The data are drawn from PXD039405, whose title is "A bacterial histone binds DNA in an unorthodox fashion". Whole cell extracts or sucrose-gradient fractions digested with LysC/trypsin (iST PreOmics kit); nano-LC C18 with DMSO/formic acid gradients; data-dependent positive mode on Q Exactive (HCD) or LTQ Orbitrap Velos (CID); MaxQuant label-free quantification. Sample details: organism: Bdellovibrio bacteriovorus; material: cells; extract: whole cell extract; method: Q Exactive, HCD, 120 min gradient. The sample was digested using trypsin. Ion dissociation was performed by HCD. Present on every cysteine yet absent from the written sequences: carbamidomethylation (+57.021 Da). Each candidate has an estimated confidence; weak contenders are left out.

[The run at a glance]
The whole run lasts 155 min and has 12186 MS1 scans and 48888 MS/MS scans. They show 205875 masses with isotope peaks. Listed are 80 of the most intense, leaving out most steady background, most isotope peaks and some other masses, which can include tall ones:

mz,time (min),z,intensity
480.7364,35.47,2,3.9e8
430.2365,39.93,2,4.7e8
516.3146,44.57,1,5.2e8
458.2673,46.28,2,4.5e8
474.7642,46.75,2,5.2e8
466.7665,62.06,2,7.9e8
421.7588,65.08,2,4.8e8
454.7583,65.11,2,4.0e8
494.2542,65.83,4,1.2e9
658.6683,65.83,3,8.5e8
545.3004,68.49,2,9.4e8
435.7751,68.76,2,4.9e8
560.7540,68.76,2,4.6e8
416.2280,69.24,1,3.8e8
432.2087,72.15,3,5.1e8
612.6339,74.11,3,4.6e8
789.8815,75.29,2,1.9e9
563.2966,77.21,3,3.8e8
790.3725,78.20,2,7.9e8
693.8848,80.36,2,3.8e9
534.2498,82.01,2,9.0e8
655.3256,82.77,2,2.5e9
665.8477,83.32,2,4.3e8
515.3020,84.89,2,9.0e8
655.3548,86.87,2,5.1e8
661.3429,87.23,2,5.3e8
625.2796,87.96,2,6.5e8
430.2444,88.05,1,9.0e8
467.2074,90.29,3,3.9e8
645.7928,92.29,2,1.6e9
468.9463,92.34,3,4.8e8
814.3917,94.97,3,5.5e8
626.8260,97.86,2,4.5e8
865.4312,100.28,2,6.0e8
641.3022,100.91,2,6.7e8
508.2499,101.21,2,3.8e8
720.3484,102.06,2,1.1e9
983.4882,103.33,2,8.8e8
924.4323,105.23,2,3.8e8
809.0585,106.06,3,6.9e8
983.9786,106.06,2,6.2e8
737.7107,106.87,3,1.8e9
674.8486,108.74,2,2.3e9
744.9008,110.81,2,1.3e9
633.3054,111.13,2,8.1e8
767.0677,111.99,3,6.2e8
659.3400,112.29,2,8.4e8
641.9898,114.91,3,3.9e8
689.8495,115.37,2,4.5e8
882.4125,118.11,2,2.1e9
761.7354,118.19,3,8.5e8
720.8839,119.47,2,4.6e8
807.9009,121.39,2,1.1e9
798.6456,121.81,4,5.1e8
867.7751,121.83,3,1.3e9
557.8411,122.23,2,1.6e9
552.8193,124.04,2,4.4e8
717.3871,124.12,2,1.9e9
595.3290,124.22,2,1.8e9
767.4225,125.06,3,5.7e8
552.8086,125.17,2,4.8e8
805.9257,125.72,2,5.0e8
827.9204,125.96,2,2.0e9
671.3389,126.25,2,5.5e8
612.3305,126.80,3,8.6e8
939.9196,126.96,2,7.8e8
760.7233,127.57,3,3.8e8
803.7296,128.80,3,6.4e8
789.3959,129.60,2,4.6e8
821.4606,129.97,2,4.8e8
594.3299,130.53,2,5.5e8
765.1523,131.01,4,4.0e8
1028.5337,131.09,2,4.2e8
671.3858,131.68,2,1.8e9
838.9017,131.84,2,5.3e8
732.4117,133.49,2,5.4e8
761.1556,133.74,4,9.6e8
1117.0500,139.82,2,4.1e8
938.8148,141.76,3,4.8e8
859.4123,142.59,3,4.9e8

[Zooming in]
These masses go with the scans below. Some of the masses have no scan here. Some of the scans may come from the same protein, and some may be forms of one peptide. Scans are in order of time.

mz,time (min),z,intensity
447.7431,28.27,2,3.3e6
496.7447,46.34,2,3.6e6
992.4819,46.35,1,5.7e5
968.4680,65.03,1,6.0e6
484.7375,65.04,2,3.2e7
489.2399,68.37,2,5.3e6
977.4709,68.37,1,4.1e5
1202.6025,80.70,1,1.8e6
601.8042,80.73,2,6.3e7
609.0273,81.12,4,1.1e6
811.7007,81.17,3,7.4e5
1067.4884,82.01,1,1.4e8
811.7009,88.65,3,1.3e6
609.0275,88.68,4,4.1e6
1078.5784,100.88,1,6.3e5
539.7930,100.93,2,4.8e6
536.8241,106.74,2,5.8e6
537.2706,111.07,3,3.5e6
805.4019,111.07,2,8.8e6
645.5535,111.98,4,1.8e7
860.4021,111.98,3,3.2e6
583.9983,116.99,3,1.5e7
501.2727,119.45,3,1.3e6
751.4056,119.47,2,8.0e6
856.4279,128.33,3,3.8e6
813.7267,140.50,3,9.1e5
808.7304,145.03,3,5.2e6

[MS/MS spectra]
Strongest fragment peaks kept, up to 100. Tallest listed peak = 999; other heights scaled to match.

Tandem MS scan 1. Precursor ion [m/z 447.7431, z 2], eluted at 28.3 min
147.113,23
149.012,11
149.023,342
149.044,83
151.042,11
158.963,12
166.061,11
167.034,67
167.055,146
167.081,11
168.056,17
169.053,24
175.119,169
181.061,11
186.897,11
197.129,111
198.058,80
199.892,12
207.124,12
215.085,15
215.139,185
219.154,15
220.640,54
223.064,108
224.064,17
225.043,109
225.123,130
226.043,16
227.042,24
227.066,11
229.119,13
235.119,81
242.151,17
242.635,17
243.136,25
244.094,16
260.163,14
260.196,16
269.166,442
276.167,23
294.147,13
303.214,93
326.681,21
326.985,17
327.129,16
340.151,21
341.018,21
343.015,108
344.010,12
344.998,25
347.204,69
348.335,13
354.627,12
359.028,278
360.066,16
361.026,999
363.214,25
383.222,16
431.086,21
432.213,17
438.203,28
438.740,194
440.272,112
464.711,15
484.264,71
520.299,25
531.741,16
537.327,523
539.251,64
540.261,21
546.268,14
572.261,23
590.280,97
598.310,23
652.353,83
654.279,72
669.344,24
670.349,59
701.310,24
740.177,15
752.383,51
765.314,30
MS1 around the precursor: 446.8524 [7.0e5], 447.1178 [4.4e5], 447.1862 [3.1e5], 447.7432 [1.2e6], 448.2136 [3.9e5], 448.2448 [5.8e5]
Peak assignments: 175.119: y1 +R; 303.214: y2 +K; 440.272: y3 +H; 537.327: y4 +P; 269.166: y4(2+); 652.353: y5 +D; 326.681: y5(2+); 383.222: y6(2+) +L; 243.136: b2 +EL; 520.299: y4-17; 225.123: b2-18; 340.151: b3-18; 215.139: a2; 438.740: precursor-18(2+); 363.214: int PHK
Interpretation: ELDPHKR
Conf.: 0.99
Protein: Large ribosomal subunit assembly factor BipA (typA, Q6MRF0)

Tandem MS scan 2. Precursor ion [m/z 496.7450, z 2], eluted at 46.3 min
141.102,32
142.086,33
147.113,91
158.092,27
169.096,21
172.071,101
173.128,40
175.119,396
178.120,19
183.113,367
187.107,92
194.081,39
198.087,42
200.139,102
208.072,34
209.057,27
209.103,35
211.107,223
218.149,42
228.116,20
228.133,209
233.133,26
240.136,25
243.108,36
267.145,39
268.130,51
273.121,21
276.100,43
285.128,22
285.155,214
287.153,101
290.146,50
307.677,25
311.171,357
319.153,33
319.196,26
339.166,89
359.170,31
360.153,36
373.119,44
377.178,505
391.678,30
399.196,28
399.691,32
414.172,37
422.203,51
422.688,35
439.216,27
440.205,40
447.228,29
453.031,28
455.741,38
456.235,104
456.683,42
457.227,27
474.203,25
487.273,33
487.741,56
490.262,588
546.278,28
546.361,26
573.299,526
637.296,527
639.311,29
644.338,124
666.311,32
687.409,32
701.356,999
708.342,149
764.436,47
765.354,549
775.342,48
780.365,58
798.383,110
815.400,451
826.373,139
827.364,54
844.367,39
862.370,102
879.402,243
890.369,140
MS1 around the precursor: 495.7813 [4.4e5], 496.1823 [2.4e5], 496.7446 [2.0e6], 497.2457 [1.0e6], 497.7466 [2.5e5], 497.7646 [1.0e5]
Peak assignments: 175.119: y1 +R; 290.146: y2 +D; 377.178: y3 +S; 490.262: y4 +I; 637.296: y5 +M(ox); 319.153: y5(2+); 708.342: y6 +A; 765.354: y7 +G; 879.402: y8 +N; 440.205: y8(2+); 228.133: b2 +LN; 285.155: b3 +G; 158.092: y1-17; 273.121: y2-17; 359.170: y3-18; 360.153: y3-17; 573.299: y5-64; 287.153: y5-64(2+); 644.338: y6-64; 701.356: y7-64; 815.400: y8-64; 862.370: y8-17; 211.107: b2-17; 267.145: b3-18; 268.130: b3-17; 339.166: b4-17; 200.139: a2; 487.741: precursor-18(2+); 172.071: int NG; 243.108: int NGA; 276.100: int GAM(ox)
Interpretation: LNGAM(ox)ISDR
Conf.: 0.99
Protein: Large ribosomal subunit assembly factor BipA (typA, Q6MRF0)

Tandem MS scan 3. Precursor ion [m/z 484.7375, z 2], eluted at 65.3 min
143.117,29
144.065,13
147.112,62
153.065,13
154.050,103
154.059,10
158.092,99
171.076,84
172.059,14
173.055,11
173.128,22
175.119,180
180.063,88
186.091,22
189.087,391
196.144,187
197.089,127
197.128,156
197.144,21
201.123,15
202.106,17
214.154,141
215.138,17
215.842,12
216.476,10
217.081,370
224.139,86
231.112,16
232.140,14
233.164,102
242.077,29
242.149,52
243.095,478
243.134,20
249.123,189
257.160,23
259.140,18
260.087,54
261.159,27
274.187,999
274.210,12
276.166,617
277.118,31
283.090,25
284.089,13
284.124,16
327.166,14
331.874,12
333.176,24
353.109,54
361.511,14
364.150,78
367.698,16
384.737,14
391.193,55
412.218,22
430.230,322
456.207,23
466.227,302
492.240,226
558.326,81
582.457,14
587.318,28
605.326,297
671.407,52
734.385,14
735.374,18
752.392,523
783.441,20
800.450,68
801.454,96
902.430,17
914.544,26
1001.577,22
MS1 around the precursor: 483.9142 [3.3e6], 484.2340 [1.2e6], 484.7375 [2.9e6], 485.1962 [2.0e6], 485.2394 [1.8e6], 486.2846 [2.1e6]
Peak assignments: 175.119: y1 +R; 276.166: y2 +T; 391.193: y3 +D; 492.240: y4 +T; 605.326: y5 +L; 752.392: y6 +F; 217.081: b2 +SE; 364.150: b3 +F; 158.092: y1-17; 259.140: y2-17; 587.318: y5-18; 734.385: y6-18; 367.698: y6-18(2+); 189.087: a2
Interpretation: SEFLTDTR
Conf.: 0.99
Protein: Large ribosomal subunit assembly factor BipA (typA, Q6MRF0)

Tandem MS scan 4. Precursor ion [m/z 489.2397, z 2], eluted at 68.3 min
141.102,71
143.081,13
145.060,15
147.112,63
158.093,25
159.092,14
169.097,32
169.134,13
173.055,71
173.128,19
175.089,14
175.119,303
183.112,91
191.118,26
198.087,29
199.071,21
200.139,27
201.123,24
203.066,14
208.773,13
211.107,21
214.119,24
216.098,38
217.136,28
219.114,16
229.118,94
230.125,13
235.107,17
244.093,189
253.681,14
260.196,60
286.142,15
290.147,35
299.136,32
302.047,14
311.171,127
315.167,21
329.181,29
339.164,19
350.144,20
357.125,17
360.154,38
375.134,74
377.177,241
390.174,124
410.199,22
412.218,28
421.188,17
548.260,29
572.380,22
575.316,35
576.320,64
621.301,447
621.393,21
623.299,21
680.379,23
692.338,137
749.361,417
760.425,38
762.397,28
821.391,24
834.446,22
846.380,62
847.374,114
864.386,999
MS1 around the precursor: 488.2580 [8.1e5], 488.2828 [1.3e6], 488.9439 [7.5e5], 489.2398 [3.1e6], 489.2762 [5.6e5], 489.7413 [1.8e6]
Relative to scan 2, this peptide measures about 15.01 Da lighter. Shared peaks include scan 2's y1, y2 and y3. Moved by the same mass: that scan's y8 to 864.386.
Peak assignments: 175.119: y1 +R; 290.147: y2 +D; 377.177: y3 +S; 621.301: y5 +MI; 692.338: y6 +A; 749.361: y7 +G; 864.386: y8 +N(deam); 229.118: b2 +LN(deam); 286.142: b3 +G; 158.093: y1-17; 360.154: y3-17; 846.380: y8-18; 211.107: b2-18; 339.164: b4-18; 201.123: a2; 145.060: int N(deam)G-28; 173.055: int N(deam)G; 203.066: int SD; 244.093: int N(deam)GA; 375.134: int N(deam)GAM
Interpretation: LN(deam)GAMISDR
Conf.: 0.99
Protein: Large ribosomal subunit assembly factor BipA (typA, Q6MRF0)

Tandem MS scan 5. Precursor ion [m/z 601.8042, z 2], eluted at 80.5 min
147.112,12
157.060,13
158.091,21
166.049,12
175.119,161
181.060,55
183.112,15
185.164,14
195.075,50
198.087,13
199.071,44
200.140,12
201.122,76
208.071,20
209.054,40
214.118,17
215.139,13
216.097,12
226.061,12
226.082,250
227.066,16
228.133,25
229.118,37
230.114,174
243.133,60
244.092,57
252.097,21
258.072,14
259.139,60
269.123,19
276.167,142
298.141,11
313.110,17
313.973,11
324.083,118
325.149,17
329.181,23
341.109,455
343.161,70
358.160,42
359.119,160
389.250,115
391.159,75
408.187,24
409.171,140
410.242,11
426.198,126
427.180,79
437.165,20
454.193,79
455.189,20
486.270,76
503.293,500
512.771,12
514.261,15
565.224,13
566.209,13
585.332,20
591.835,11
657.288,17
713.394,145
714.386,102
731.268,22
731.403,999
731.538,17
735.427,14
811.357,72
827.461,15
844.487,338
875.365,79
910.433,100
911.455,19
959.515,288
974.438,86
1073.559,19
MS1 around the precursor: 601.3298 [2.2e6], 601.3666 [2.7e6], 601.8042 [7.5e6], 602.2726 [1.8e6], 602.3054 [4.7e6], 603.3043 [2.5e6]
Peak assignments: 175.119: y1 +R; 276.167: y2 +T; 389.250: y3 +I; 503.293: y4 +N; 731.403: y6 +EV; 844.487: y7 +L; 959.515: y8 +D; 1073.559: y9 +N; 244.092: b2 +EN; 359.119: b3 +D; 158.091: y1-17; 259.139: y2-17; 486.270: y4-17; 585.332: y5-17; 713.394: y6-18; 827.461: y7-17; 226.082: b2-18; 227.066: b2-17; 341.109: b3-18; 454.193: b4-18; 216.097: a2; 200.140: int NI-28; 201.122: int DL-28; 214.118: int VN; 215.139: int IT; 228.133: int NI; 229.118: int DL; 243.133: int LE; 329.181: int NIT; 343.161: int NDL; 358.160: int DLE
Interpretation: ENDLEVNITR
Conf.: 0.99
Protein: Large ribosomal subunit assembly factor BipA (typA, Q6MRF0)

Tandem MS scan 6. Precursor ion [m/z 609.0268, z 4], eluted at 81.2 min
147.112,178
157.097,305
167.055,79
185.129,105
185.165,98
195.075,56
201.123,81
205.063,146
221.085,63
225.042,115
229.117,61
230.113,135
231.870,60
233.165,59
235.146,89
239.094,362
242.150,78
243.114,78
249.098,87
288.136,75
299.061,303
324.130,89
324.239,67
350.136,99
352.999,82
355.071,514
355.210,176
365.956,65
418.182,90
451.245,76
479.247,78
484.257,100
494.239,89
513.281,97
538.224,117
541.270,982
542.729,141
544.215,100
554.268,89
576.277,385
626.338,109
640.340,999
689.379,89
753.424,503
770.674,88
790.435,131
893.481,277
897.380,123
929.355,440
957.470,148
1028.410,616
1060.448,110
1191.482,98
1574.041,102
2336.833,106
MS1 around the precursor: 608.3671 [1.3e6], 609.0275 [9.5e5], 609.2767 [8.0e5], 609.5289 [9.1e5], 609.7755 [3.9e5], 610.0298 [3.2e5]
Peak assignments: 147.112: y1 +K; 355.210: y3 +HA; 484.257: y4 +E; 541.270: y5 +G; 640.340: y6 +V; 753.424: y7 +I; 957.470: y9 +GM(ox); 479.247: y9(2+); 157.097: b2 +GV; 288.136: b3 +M; 897.380: b16(2+); 201.123: y2-17; 893.481: y9-64; 324.130: int EHG; 350.136: int YEG
Interpretation: GVMMVEHGDEVYEGM(ox)IVGEHAK
Conf.: 0.90
Protein: Large ribosomal subunit assembly factor BipA (typA, Q6MRF0)

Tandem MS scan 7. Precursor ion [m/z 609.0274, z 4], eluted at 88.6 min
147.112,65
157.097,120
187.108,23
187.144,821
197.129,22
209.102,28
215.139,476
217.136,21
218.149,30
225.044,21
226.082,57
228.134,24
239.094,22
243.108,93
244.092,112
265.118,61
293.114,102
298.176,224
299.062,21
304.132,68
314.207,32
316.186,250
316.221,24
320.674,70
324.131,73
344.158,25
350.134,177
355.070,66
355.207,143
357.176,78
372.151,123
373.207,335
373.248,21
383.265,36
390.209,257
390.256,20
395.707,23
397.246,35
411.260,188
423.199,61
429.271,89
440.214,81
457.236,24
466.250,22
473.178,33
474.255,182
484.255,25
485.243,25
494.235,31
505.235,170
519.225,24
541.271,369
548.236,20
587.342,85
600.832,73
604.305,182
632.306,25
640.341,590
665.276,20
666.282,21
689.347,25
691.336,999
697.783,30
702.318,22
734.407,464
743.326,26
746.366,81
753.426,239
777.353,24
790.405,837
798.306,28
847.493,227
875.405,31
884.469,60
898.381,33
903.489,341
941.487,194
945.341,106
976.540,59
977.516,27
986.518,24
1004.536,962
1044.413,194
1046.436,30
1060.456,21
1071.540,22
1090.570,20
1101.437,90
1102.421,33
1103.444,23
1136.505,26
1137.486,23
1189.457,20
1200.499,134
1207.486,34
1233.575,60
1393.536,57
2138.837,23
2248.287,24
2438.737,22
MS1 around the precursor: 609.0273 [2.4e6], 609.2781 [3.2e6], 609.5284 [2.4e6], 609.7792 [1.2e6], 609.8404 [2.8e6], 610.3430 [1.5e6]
Same precursor as scan 6, but 7 min later. A modification may sit on another residue here, which would move the fragments between the two sites. Recurring here: that scan's b2, y1, y3, y4, y5, y6 and y7.
Peak assignments: 147.112: y1 +K; 218.149: y2 +A; 355.207: y3 +H; 484.255: y4 +E; 541.271: y5 +G; 640.341: y6 +V; 320.674: y6(2+); 753.426: y7 +I; 884.469: y8 +M; 941.487: y9 +G; 1233.575: y11 +YE; 157.097: b2 +GV; 304.132: b3 +M(ox); 1101.437: b10; 1200.499: b11 +V; 1136.505: b11-64
Interpretation: GVM(ox)MVEHGDEVYEGMIVGEHAK
Conf.: 0.95
Protein: Large ribosomal subunit assembly factor BipA (typA, Q6MRF0)

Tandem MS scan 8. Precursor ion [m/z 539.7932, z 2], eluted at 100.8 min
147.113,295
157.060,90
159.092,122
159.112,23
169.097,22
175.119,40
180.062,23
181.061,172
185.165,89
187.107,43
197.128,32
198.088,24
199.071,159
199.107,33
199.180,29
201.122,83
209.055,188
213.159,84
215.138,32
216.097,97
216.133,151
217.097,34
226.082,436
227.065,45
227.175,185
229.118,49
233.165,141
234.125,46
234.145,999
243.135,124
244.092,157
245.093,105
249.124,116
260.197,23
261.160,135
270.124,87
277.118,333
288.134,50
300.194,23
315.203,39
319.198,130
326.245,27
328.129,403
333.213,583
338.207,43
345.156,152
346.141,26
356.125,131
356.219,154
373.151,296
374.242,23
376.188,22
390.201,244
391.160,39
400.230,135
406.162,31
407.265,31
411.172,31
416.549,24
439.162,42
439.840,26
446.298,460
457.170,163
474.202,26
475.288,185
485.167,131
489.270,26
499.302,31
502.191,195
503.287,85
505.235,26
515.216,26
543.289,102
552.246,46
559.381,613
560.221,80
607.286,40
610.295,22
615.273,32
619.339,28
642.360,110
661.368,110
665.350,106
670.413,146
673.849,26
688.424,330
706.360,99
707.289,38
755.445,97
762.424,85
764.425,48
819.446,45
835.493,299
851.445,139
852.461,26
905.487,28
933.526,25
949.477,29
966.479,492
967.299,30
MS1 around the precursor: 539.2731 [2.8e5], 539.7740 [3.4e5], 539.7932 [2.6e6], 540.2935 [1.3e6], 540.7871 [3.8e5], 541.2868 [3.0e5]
Peak assignments: 147.113: y1 +K; 234.145: y2 +S; 333.213: y3 +V; 446.298: y4 +L; 559.381: y5 +L; 688.424: y6 +E; 835.493: y7 +F; 244.092: b2 +EN; 391.160: b3 +F; 216.133: y2-18; 315.203: y3-18; 215.138: y4-17(2+); 670.413: y6-18; 226.082: b2-18; 227.065: b2-17; 373.151: b3-18; 502.191: b4-18; 615.273: b5-18; 216.097: a2; 159.112: int VS-28; 169.097: int VS-18; 185.165: int LV-28; 187.107: int VS; 199.180: int LL-28; 213.159: int LV; 227.175: int LL; 243.135: int EL; 249.124: int FE-28; 277.118: int FE; 326.245: int LLV; 338.207: int ELL-18; 356.219: int ELL; 390.201: int FEL; 503.287: int FELL
Interpretation: ENFELLVSK
Conf.: 0.99
Protein: Large ribosomal subunit assembly factor BipA (typA, Q6MRF0)

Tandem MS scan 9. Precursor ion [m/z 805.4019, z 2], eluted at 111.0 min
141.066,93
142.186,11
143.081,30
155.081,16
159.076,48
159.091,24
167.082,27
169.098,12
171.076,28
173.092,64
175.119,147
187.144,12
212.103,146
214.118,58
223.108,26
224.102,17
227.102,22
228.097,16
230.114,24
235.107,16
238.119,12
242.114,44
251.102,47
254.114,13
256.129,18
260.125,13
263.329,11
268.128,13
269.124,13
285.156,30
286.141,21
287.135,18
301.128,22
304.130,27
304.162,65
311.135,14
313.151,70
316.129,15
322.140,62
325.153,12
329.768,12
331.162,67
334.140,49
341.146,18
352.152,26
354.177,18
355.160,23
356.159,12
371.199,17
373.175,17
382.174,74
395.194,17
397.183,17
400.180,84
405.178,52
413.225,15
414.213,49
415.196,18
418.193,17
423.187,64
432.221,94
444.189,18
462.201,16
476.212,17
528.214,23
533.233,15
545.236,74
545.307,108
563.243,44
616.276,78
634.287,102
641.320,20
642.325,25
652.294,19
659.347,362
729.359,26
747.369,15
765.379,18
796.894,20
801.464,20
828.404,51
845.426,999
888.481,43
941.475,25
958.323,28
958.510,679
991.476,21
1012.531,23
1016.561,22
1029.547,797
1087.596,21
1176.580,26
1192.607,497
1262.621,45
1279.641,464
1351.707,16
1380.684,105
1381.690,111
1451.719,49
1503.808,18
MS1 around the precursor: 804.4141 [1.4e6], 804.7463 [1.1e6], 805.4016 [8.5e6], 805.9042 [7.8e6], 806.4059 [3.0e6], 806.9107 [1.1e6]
Peak assignments: 175.119: y1 +R; 304.162: y2 +E; 432.221: y3 +Q; 545.307: y4 +L; 659.347: y5 +N; 845.426: y6 +W; 958.510: y7 +I; 1029.547: y8 +A; 1192.607: y9 +Y; 1279.641: y10 +S; 1380.684: y11 +T; 1451.719: y12 +A; 159.076: b2 +GT; 230.114: b3 +A; 331.162: b4 +T; 418.193: b5 +S; 652.294: b7 +YA; 765.379: b8 +I; 287.135: y2-17; 414.213: y3-18; 415.196: y3-17; 642.325: y5-17; 828.404: y6-17; 941.475: y7-17; 1262.621: y10-17; 141.066: b2-18; 212.103: b3-18; 313.151: b4-18; 400.180: b5-18; 563.243: b6-18; 634.287: b7-18; 747.369: b8-18; 796.894: precursor-17(2+); 155.081: int TA-18; 173.092: int TA; 223.108: int SY-28; 235.107: int YA; 242.114: int ATS-18; 251.102: int SY; 260.125: int ATS; 301.128: int WN; 304.130: int SYA-18; 322.140: int SYA; 334.140: int TSY-18; 352.152: int TSY; 423.187: int ATSY; 159.091: Imm-W; 1381.690: y11 M+1
Interpretation: GTATSYAIWNLQER
Conf.: 0.99
Protein: Large ribosomal subunit assembly factor BipA (typA, Q6MRF0)

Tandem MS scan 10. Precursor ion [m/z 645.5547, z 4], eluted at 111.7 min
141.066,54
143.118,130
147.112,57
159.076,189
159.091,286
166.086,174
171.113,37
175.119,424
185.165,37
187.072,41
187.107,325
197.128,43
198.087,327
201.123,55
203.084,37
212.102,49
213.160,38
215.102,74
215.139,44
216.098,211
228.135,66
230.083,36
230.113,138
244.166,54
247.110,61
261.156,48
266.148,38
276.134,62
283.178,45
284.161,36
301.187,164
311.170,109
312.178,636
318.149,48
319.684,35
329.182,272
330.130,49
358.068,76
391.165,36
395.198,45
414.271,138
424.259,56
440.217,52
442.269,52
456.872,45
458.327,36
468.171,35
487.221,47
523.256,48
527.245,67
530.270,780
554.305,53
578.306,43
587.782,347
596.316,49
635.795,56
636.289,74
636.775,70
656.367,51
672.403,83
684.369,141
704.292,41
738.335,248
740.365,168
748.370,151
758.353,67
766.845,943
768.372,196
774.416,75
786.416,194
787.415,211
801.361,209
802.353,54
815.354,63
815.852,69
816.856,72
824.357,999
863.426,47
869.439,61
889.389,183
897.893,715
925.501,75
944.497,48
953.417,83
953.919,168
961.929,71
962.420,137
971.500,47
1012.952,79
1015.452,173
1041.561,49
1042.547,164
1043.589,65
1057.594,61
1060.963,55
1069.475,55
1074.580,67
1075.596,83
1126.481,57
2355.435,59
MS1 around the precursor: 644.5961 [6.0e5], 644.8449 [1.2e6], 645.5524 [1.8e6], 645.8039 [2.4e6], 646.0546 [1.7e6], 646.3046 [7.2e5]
Peak assignments: 175.119: y1 +R; 312.178: y2 +H; 554.305: y4 +IE; 740.365: y6 +GE; 530.270: y8(2+) +YR; 587.782: y9(2+) +D; 738.335: y11(2+) +WD; 766.845: y12(2+) +G; 824.357: y13(2+) +D; 897.893: y14(2+) +F; 961.929: y15(2+) +Q; 1069.475: y17(2+) +NT; 159.076: b2 +GT; 216.098: b3 +G; 329.182: b4 +L; 442.269: b5 +L; 802.353: b21(3+); 636.289: y10-18(2+); 636.775: y10-17(2+); 815.354: y13-18(2+); 815.852: y13-17(2+); 889.389: y14-17(2+); 953.417: y15-17(2+); 1060.963: y17-17(2+); 141.066: b2-18; 198.087: b3-18; 311.170: b4-18; 424.259: b5-18; 301.187: a4; 414.271: a5; 143.118: int GL-28; 171.113: int GL; 187.072: int GE; 212.102: int TQ-18; 228.135: int LN; 230.113: int TQ; 276.134: int QF; 159.091: Imm-W; 953.919: y15-17(2+) M+1
Interpretation: GTGLLNTQFDGWDDYRGEIEHR
Conf.: 0.99
Protein: Large ribosomal subunit assembly factor BipA (typA, Q6MRF0)

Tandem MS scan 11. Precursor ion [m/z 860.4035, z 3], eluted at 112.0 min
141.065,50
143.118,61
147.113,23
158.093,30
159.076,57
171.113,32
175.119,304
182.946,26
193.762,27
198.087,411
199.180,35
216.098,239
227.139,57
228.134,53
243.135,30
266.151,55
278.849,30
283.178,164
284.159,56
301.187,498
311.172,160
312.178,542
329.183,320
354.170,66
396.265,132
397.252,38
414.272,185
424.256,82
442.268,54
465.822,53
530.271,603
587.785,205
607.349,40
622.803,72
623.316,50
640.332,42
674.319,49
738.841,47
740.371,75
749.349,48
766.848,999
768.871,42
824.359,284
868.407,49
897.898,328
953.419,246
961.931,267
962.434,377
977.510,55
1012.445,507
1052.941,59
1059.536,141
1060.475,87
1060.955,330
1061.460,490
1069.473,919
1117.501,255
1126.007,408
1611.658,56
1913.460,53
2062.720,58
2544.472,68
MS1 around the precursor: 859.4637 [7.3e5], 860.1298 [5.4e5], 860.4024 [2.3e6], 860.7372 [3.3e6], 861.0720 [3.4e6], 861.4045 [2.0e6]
The same neutral mass as scan 10, in a different charge state and at about the same time. Shared peaks include scan 10's y6, y8(2+), y9(2+), y12(2+), y13(2+), y14(2+), y15(2+) and y17(2+).
Peak assignments: 175.119: y1 +R; 312.178: y2 +H; 740.371: y6; 1059.536: y8 +YR; 530.271: y8(2+); 587.785: y9(2+) +D; 766.848: y12(2+) +GWD; 824.359: y13(2+) +D; 897.898: y14(2+) +F; 961.931: y15(2+) +Q; 1012.445: y16(2+) +T; 1069.473: y17(2+) +N; 1126.007: y18(2+) +L; 159.076: b2 +GT; 216.098: b3 +G; 329.183: b4 +L; 442.268: b5 +L; 158.093: y1-17; 953.419: y15-17(2+); 1060.475: y17-18(2+); 1060.955: y17-17(2+); 1117.501: y18-17(2+); 141.065: b2-18; 198.087: b3-18; 311.172: b4-18; 424.256: b5-18; 640.332: b7-17; 301.187: a4; 414.272: a5; 143.118: int GL-28; 171.113: int GL; 228.134: int LN; 243.135: int EI; 962.434: y15(2+) M+1; 1061.460: y17-17(2+) M+1
Interpretation: GTGLLNTQFDGWDDYRGEIEHR
Conf.: 0.99
Protein: Large ribosomal subunit assembly factor BipA (typA, Q6MRF0)

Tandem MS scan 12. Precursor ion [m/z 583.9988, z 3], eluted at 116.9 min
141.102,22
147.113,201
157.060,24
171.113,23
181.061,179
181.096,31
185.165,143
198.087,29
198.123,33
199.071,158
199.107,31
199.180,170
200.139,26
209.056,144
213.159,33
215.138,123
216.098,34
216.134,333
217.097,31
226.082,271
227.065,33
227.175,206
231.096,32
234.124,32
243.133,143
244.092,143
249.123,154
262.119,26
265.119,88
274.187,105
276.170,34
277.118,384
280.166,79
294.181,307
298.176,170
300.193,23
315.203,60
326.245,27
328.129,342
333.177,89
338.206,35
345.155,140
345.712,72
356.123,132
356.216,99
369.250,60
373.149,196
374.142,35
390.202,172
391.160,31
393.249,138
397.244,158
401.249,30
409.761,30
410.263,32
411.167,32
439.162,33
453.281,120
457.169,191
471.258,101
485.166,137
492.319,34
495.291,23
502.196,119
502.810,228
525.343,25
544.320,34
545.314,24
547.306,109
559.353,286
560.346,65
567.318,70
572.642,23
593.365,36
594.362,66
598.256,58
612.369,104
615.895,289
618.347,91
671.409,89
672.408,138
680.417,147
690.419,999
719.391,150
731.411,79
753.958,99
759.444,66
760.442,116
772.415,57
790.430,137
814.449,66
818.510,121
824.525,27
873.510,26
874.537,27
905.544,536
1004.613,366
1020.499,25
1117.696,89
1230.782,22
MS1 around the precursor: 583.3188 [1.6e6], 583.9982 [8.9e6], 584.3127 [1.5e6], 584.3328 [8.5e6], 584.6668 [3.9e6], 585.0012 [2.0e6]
Relative to scan 8, this peptide measures about 671.40 Da heavier. Recurring here: scan 8's b2, b3 and y1. Shifted by that mass: scan 8's y2 to 905.544 (y8 here), y3 to 1004.613 (y9 here), y4 to 1117.696 (y10 here), y5 to 1230.782 (y11 here).
Peak assignments: 147.113: y1 +K; 294.181: y2 +F; 393.249: y3 +V; 492.319: y4 +V; 593.365: y5 +T; 690.419: y6 +P; 345.712: y6(2+); 818.510: y7 +K; 409.761: y7(2+); 905.544: y8 +S; 453.281: y8(2+); 1004.613: y9 +V; 502.810: y9(2+); 1117.696: y10 +L; 559.353: y10(2+); 1230.782: y11 +L; 615.895: y11(2+); 680.417: y12(2+) +E; 244.092: b2 +EN; 391.160: b3 +F; 276.170: y2-18; 672.408: y6-18; 401.249: y7-17(2+); 671.409: y12-18(2+); 226.082: b2-18; 227.065: b2-17; 373.149: b3-18; 502.196: b4-18; 216.098: a2; 171.113: int PT-28; 181.096: int PT-18; 185.165: int LV-28; 198.123: int SK-18; 199.107: int PT; 199.180: int LL-28; 213.159: int LV; 215.138: int EL-28; 216.134: int SK; 227.175: int LL; 234.124: int NF-28; 243.133: int EL; 249.123: int FE-28; 262.119: int NF; 277.118: int FE; 280.166: int PTV-18; 298.176: int PTV; 300.193: int LVS; 315.203: int VSK; 326.245: int LLV; 338.206: int ELL-18; 356.216: int ELL; 390.202: int FEL; 397.244: int PTVV
Interpretation: ENFELLVSKPTVVFK
Conf.: 0.99
Protein: Large ribosomal subunit assembly factor BipA (typA, Q6MRF0)

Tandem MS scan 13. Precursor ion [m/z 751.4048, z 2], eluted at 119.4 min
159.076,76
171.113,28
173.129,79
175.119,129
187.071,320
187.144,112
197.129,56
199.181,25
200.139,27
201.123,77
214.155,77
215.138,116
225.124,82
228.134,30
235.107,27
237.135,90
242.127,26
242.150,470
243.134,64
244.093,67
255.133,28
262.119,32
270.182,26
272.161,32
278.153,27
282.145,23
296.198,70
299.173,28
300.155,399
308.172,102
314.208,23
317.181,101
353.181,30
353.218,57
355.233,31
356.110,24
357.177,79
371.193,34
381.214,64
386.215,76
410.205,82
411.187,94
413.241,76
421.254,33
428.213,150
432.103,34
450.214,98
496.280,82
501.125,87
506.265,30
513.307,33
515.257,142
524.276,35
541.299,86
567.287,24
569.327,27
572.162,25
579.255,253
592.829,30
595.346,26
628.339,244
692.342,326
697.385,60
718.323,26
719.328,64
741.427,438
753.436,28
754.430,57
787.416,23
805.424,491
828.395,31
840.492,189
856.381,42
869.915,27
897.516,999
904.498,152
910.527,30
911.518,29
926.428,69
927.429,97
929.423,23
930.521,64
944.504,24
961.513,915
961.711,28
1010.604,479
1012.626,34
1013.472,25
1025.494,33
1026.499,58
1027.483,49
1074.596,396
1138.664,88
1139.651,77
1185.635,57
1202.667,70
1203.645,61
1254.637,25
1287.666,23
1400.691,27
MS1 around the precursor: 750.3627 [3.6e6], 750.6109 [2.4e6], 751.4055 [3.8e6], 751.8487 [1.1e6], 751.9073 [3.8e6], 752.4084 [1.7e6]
Peak assignments: 175.119: y1 +R; 450.214: y3 +QM(ox); 579.255: y4 +E; 692.342: y5 +I; 805.424: y6 +L; 904.498: y7 +V; 961.513: y8 +G; 1074.596: y9 +L; 1202.667: y10 +Q; 187.071: b2 +GE; 300.155: b3 +L; 428.213: b4 +Q; 541.299: b5 +L; 697.385: b7 +GV; 386.215: y3-64; 515.257: y4-64; 628.339: y5-64; 741.427: y6-64; 787.416: y6-18; 840.492: y7-64; 897.516: y8-64; 1010.604: y9-64; 1138.664: y10-64; 1185.635: y10-17; 592.829: y10-18(2+); 282.145: b3-18; 410.205: b4-18; 411.187: b4-17; 524.276: b5-17; 159.076: a2; 272.161: a3; 513.307: a5; 171.113: int LG; 214.155: int LQ-28; 215.138: int EL-28; 225.124: int EL-18; 242.150: int LQ; 243.134: int EL; 270.182: int LGV; 299.173: int QLG; 353.181: int ELQ-18; 355.233: int LQL; 371.193: int ELQ
Interpretation: GELQLGVLIEQM(ox)R
Conf.: 0.99
Protein: Large ribosomal subunit assembly factor BipA (typA, Q6MRF0)

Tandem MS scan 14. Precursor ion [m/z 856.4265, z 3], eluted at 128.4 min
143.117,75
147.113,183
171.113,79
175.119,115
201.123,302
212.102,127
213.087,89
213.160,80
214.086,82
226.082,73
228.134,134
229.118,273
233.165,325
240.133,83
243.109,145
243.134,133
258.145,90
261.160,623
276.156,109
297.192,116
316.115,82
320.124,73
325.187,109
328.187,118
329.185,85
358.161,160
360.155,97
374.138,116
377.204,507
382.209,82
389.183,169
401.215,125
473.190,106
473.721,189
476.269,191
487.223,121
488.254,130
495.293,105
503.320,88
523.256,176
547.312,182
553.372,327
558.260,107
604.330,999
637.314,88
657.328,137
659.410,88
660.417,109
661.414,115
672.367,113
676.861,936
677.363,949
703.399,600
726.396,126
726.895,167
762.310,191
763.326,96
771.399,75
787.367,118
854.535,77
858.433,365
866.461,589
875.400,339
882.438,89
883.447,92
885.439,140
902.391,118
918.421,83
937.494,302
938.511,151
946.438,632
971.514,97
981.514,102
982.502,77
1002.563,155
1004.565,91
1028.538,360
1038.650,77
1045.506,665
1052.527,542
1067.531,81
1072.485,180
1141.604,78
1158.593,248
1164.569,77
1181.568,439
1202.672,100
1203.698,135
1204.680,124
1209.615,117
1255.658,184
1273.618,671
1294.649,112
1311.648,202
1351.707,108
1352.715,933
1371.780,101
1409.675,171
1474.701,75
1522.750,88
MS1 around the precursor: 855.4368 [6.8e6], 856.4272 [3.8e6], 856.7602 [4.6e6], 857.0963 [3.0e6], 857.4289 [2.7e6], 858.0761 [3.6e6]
Peak assignments: 147.113: y1 +K; 276.156: y2 +E; 377.204: y3 +T; 476.269: y4 +V; 547.312: y5 +A; 604.330: y6 +G; 703.399: y7 +V; 866.461: y8 +Y; 937.494: y9 +A; 1052.527: y10 +D; 1181.568: y11 +E; 1294.649: y12 +I; 1409.675: y13 +D; 1522.750: y14 +I; 389.183: b3 +KME; 762.310: b6 +PM(ox)E; 875.400: b7 +I; 946.438: b8 +A; 473.721: b8(2+); 1045.506: b9 +V; 523.256: b9(2+); 1158.593: b10 +I; 1273.618: b11 +D; 637.314: b11(2+); 258.145: y2-18; 882.438: b8-64; 981.514: b9-64; 1209.615: b11-64; 143.117: int AV-28; 171.113: int AV; 201.123: int VT; 213.160: int VI; 228.134: int VGA; 229.118: int ID; 243.134: int EI; 316.115: int EDA; 328.187: int VID; 358.161: int DIE; 374.138: int EPM(ox); 473.190: int DIED; 487.223: int PM(ox)EI; 558.260: int PM(ox)EIA; 657.328: int PM(ox)EIAV; 883.447: b8-64 M+1
Interpretation: KMEPM(ox)EIAVIDIEDAYVGAVTEK
Conf.: 0.90
Protein: Large ribosomal subunit assembly factor BipA (typA, Q6MRF0)

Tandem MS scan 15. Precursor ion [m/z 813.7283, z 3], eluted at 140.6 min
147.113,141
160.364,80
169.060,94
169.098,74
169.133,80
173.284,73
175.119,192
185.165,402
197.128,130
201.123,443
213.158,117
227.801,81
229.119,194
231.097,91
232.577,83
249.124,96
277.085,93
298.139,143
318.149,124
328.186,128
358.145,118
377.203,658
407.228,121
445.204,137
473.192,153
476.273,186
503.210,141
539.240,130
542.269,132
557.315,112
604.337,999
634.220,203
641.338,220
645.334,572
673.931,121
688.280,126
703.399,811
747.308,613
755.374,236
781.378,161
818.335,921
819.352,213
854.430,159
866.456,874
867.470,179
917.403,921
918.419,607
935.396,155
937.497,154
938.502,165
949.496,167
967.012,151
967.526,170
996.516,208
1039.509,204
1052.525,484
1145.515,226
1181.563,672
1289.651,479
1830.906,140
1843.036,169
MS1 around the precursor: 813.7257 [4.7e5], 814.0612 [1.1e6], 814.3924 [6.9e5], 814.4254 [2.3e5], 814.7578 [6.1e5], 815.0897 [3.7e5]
Compared with scan 14, the neutral mass is about 128.09 Da lighter. Recurring here: scan 14's y3, y4, y6, y7, y8, y9, y10 and y11. Moved by the same mass: that scan's b6 to 634.220 (b5 here), b7 to 747.308 (b6 here), b8 to 818.335 (b7 here), b9 to 917.403 (b8 here), b11 to 1145.515 (b10 here).
Peak assignments: 147.113: y1 +K; 377.203: y3 +TE; 476.273: y4 +V; 604.337: y6 +GA; 703.399: y7 +V; 866.456: y8 +Y; 937.497: y9 +A; 1052.525: y10 +D; 1181.563: y11 +E; 277.085: b2 +M(ox)E; 634.220: b5 +PME; 747.308: b6 +I; 818.335: b7 +A; 917.403: b8 +V; 1145.515: b10 +ID; 185.165: int VI-28; 201.123: int VT; 213.158: int VI; 229.119: int ID; 231.097: int TE; 328.186: int VID; 358.145: int EPM; 938.502: y9 M+1
Interpretation: M(ox)EPMEIAVIDIEDAYVGAVTEK
Conf.: 0.70
Close rivals: MEPM(ox)EIAVIDIEDAYVGAVTEK (0.25)
Localization is not certain.
Protein: Large ribosomal subunit assembly factor BipA (typA, Q6MRF0)

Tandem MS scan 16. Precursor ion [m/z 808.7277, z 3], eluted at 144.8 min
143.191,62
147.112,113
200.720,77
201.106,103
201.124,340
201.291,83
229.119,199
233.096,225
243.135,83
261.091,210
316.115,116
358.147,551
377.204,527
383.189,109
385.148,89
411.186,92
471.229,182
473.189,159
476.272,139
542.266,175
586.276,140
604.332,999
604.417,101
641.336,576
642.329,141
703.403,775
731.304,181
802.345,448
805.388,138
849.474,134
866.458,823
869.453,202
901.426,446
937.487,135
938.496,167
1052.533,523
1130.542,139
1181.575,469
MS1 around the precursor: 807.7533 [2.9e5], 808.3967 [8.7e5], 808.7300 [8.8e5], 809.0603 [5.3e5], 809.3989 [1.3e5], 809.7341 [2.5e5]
Peak assignments: 147.112: y1 +K; 377.204: y3 +TE; 476.272: y4 +V; 604.332: y6 +GA; 703.403: y7 +V; 866.458: y8 +Y; 937.487: y9 +A; 1052.533: y10 +D; 1181.575: y11 +E; 261.091: b2 +ME; 358.147: b3 +P; 731.304: b6 +MEI; 802.345: b7 +A; 901.426: b8 +V; 233.096: a2; 201.124: int VT; 229.119: int ID; 243.135: int EI; 316.115: int EDA; 471.229: int PMEI; 473.189: int DIED; 542.266: int PMEIA; 641.336: int PMEIAV; 938.496: y9 M+1
Interpretation: MEPMEIAVIDIEDAYVGAVTEK isolated at M+1
Conf.: 0.98
Protein: Large ribosomal subunit assembly factor BipA (typA, Q6MRF0)

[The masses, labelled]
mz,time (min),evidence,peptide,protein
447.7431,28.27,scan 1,ELDPHKR,typA
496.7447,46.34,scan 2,LNGAM(ox)ISDR,typA
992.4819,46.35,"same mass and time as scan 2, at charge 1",LNGAM(ox)ISDR,typA
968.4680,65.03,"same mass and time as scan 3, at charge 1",SEFLTDTR,typA
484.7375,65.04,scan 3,SEFLTDTR,typA
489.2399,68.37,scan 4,LN(deam)GAMISDR,typA
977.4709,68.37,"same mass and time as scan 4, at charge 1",LN(deam)GAMISDR,typA
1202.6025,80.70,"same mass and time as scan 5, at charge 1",ENDLEVNITR,typA
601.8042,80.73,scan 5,ENDLEVNITR,typA
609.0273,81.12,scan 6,GVMMVEHGDEVYEGM(ox)IVGEHAK,typA
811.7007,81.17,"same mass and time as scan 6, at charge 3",GVMMVEHGDEVYEGM(ox)IVGEHAK,typA
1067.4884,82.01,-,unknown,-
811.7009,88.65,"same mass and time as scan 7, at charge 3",GVM(ox)MVEHGDEVYEGMIVGEHAK,typA
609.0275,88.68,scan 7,GVM(ox)MVEHGDEVYEGMIVGEHAK,typA
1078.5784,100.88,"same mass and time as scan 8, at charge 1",ENFELLVSK,typA
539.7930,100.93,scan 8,ENFELLVSK,typA
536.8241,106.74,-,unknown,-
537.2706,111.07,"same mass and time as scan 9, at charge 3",GTATSYAIWNLQER,typA
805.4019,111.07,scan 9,GTATSYAIWNLQER,typA
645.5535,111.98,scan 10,GTGLLNTQFDGWDDYRGEIEHR,typA
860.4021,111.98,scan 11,GTGLLNTQFDGWDDYRGEIEHR,typA
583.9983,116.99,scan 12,ENFELLVSKPTVVFK,typA
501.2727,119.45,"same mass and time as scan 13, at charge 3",GELQLGVLIEQM(ox)R,typA
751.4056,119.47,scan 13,GELQLGVLIEQM(ox)R,typA
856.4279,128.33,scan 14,KMEPM(ox)EIAVIDIEDAYVGAVTEK,typA
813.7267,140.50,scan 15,M(ox)EPMEIAVIDIEDAYVGAVTEK (site uncertain),typA
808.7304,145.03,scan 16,MEPMEIAVIDIEDAYVGAVTEK isolated at M+1,typA

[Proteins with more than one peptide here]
- Scans 1, 2, 3, 4, 5, 6, 7, 8, 9, 10, 11, 12, 13, 14, 15 and 16: 12 peptides of Large ribosomal subunit assembly factor BipA (typA, Q6MRF0). These scans cover residues 364-376, 378-392, 398-420, 455-493, 495-540 and 592-598 of its 604 residues.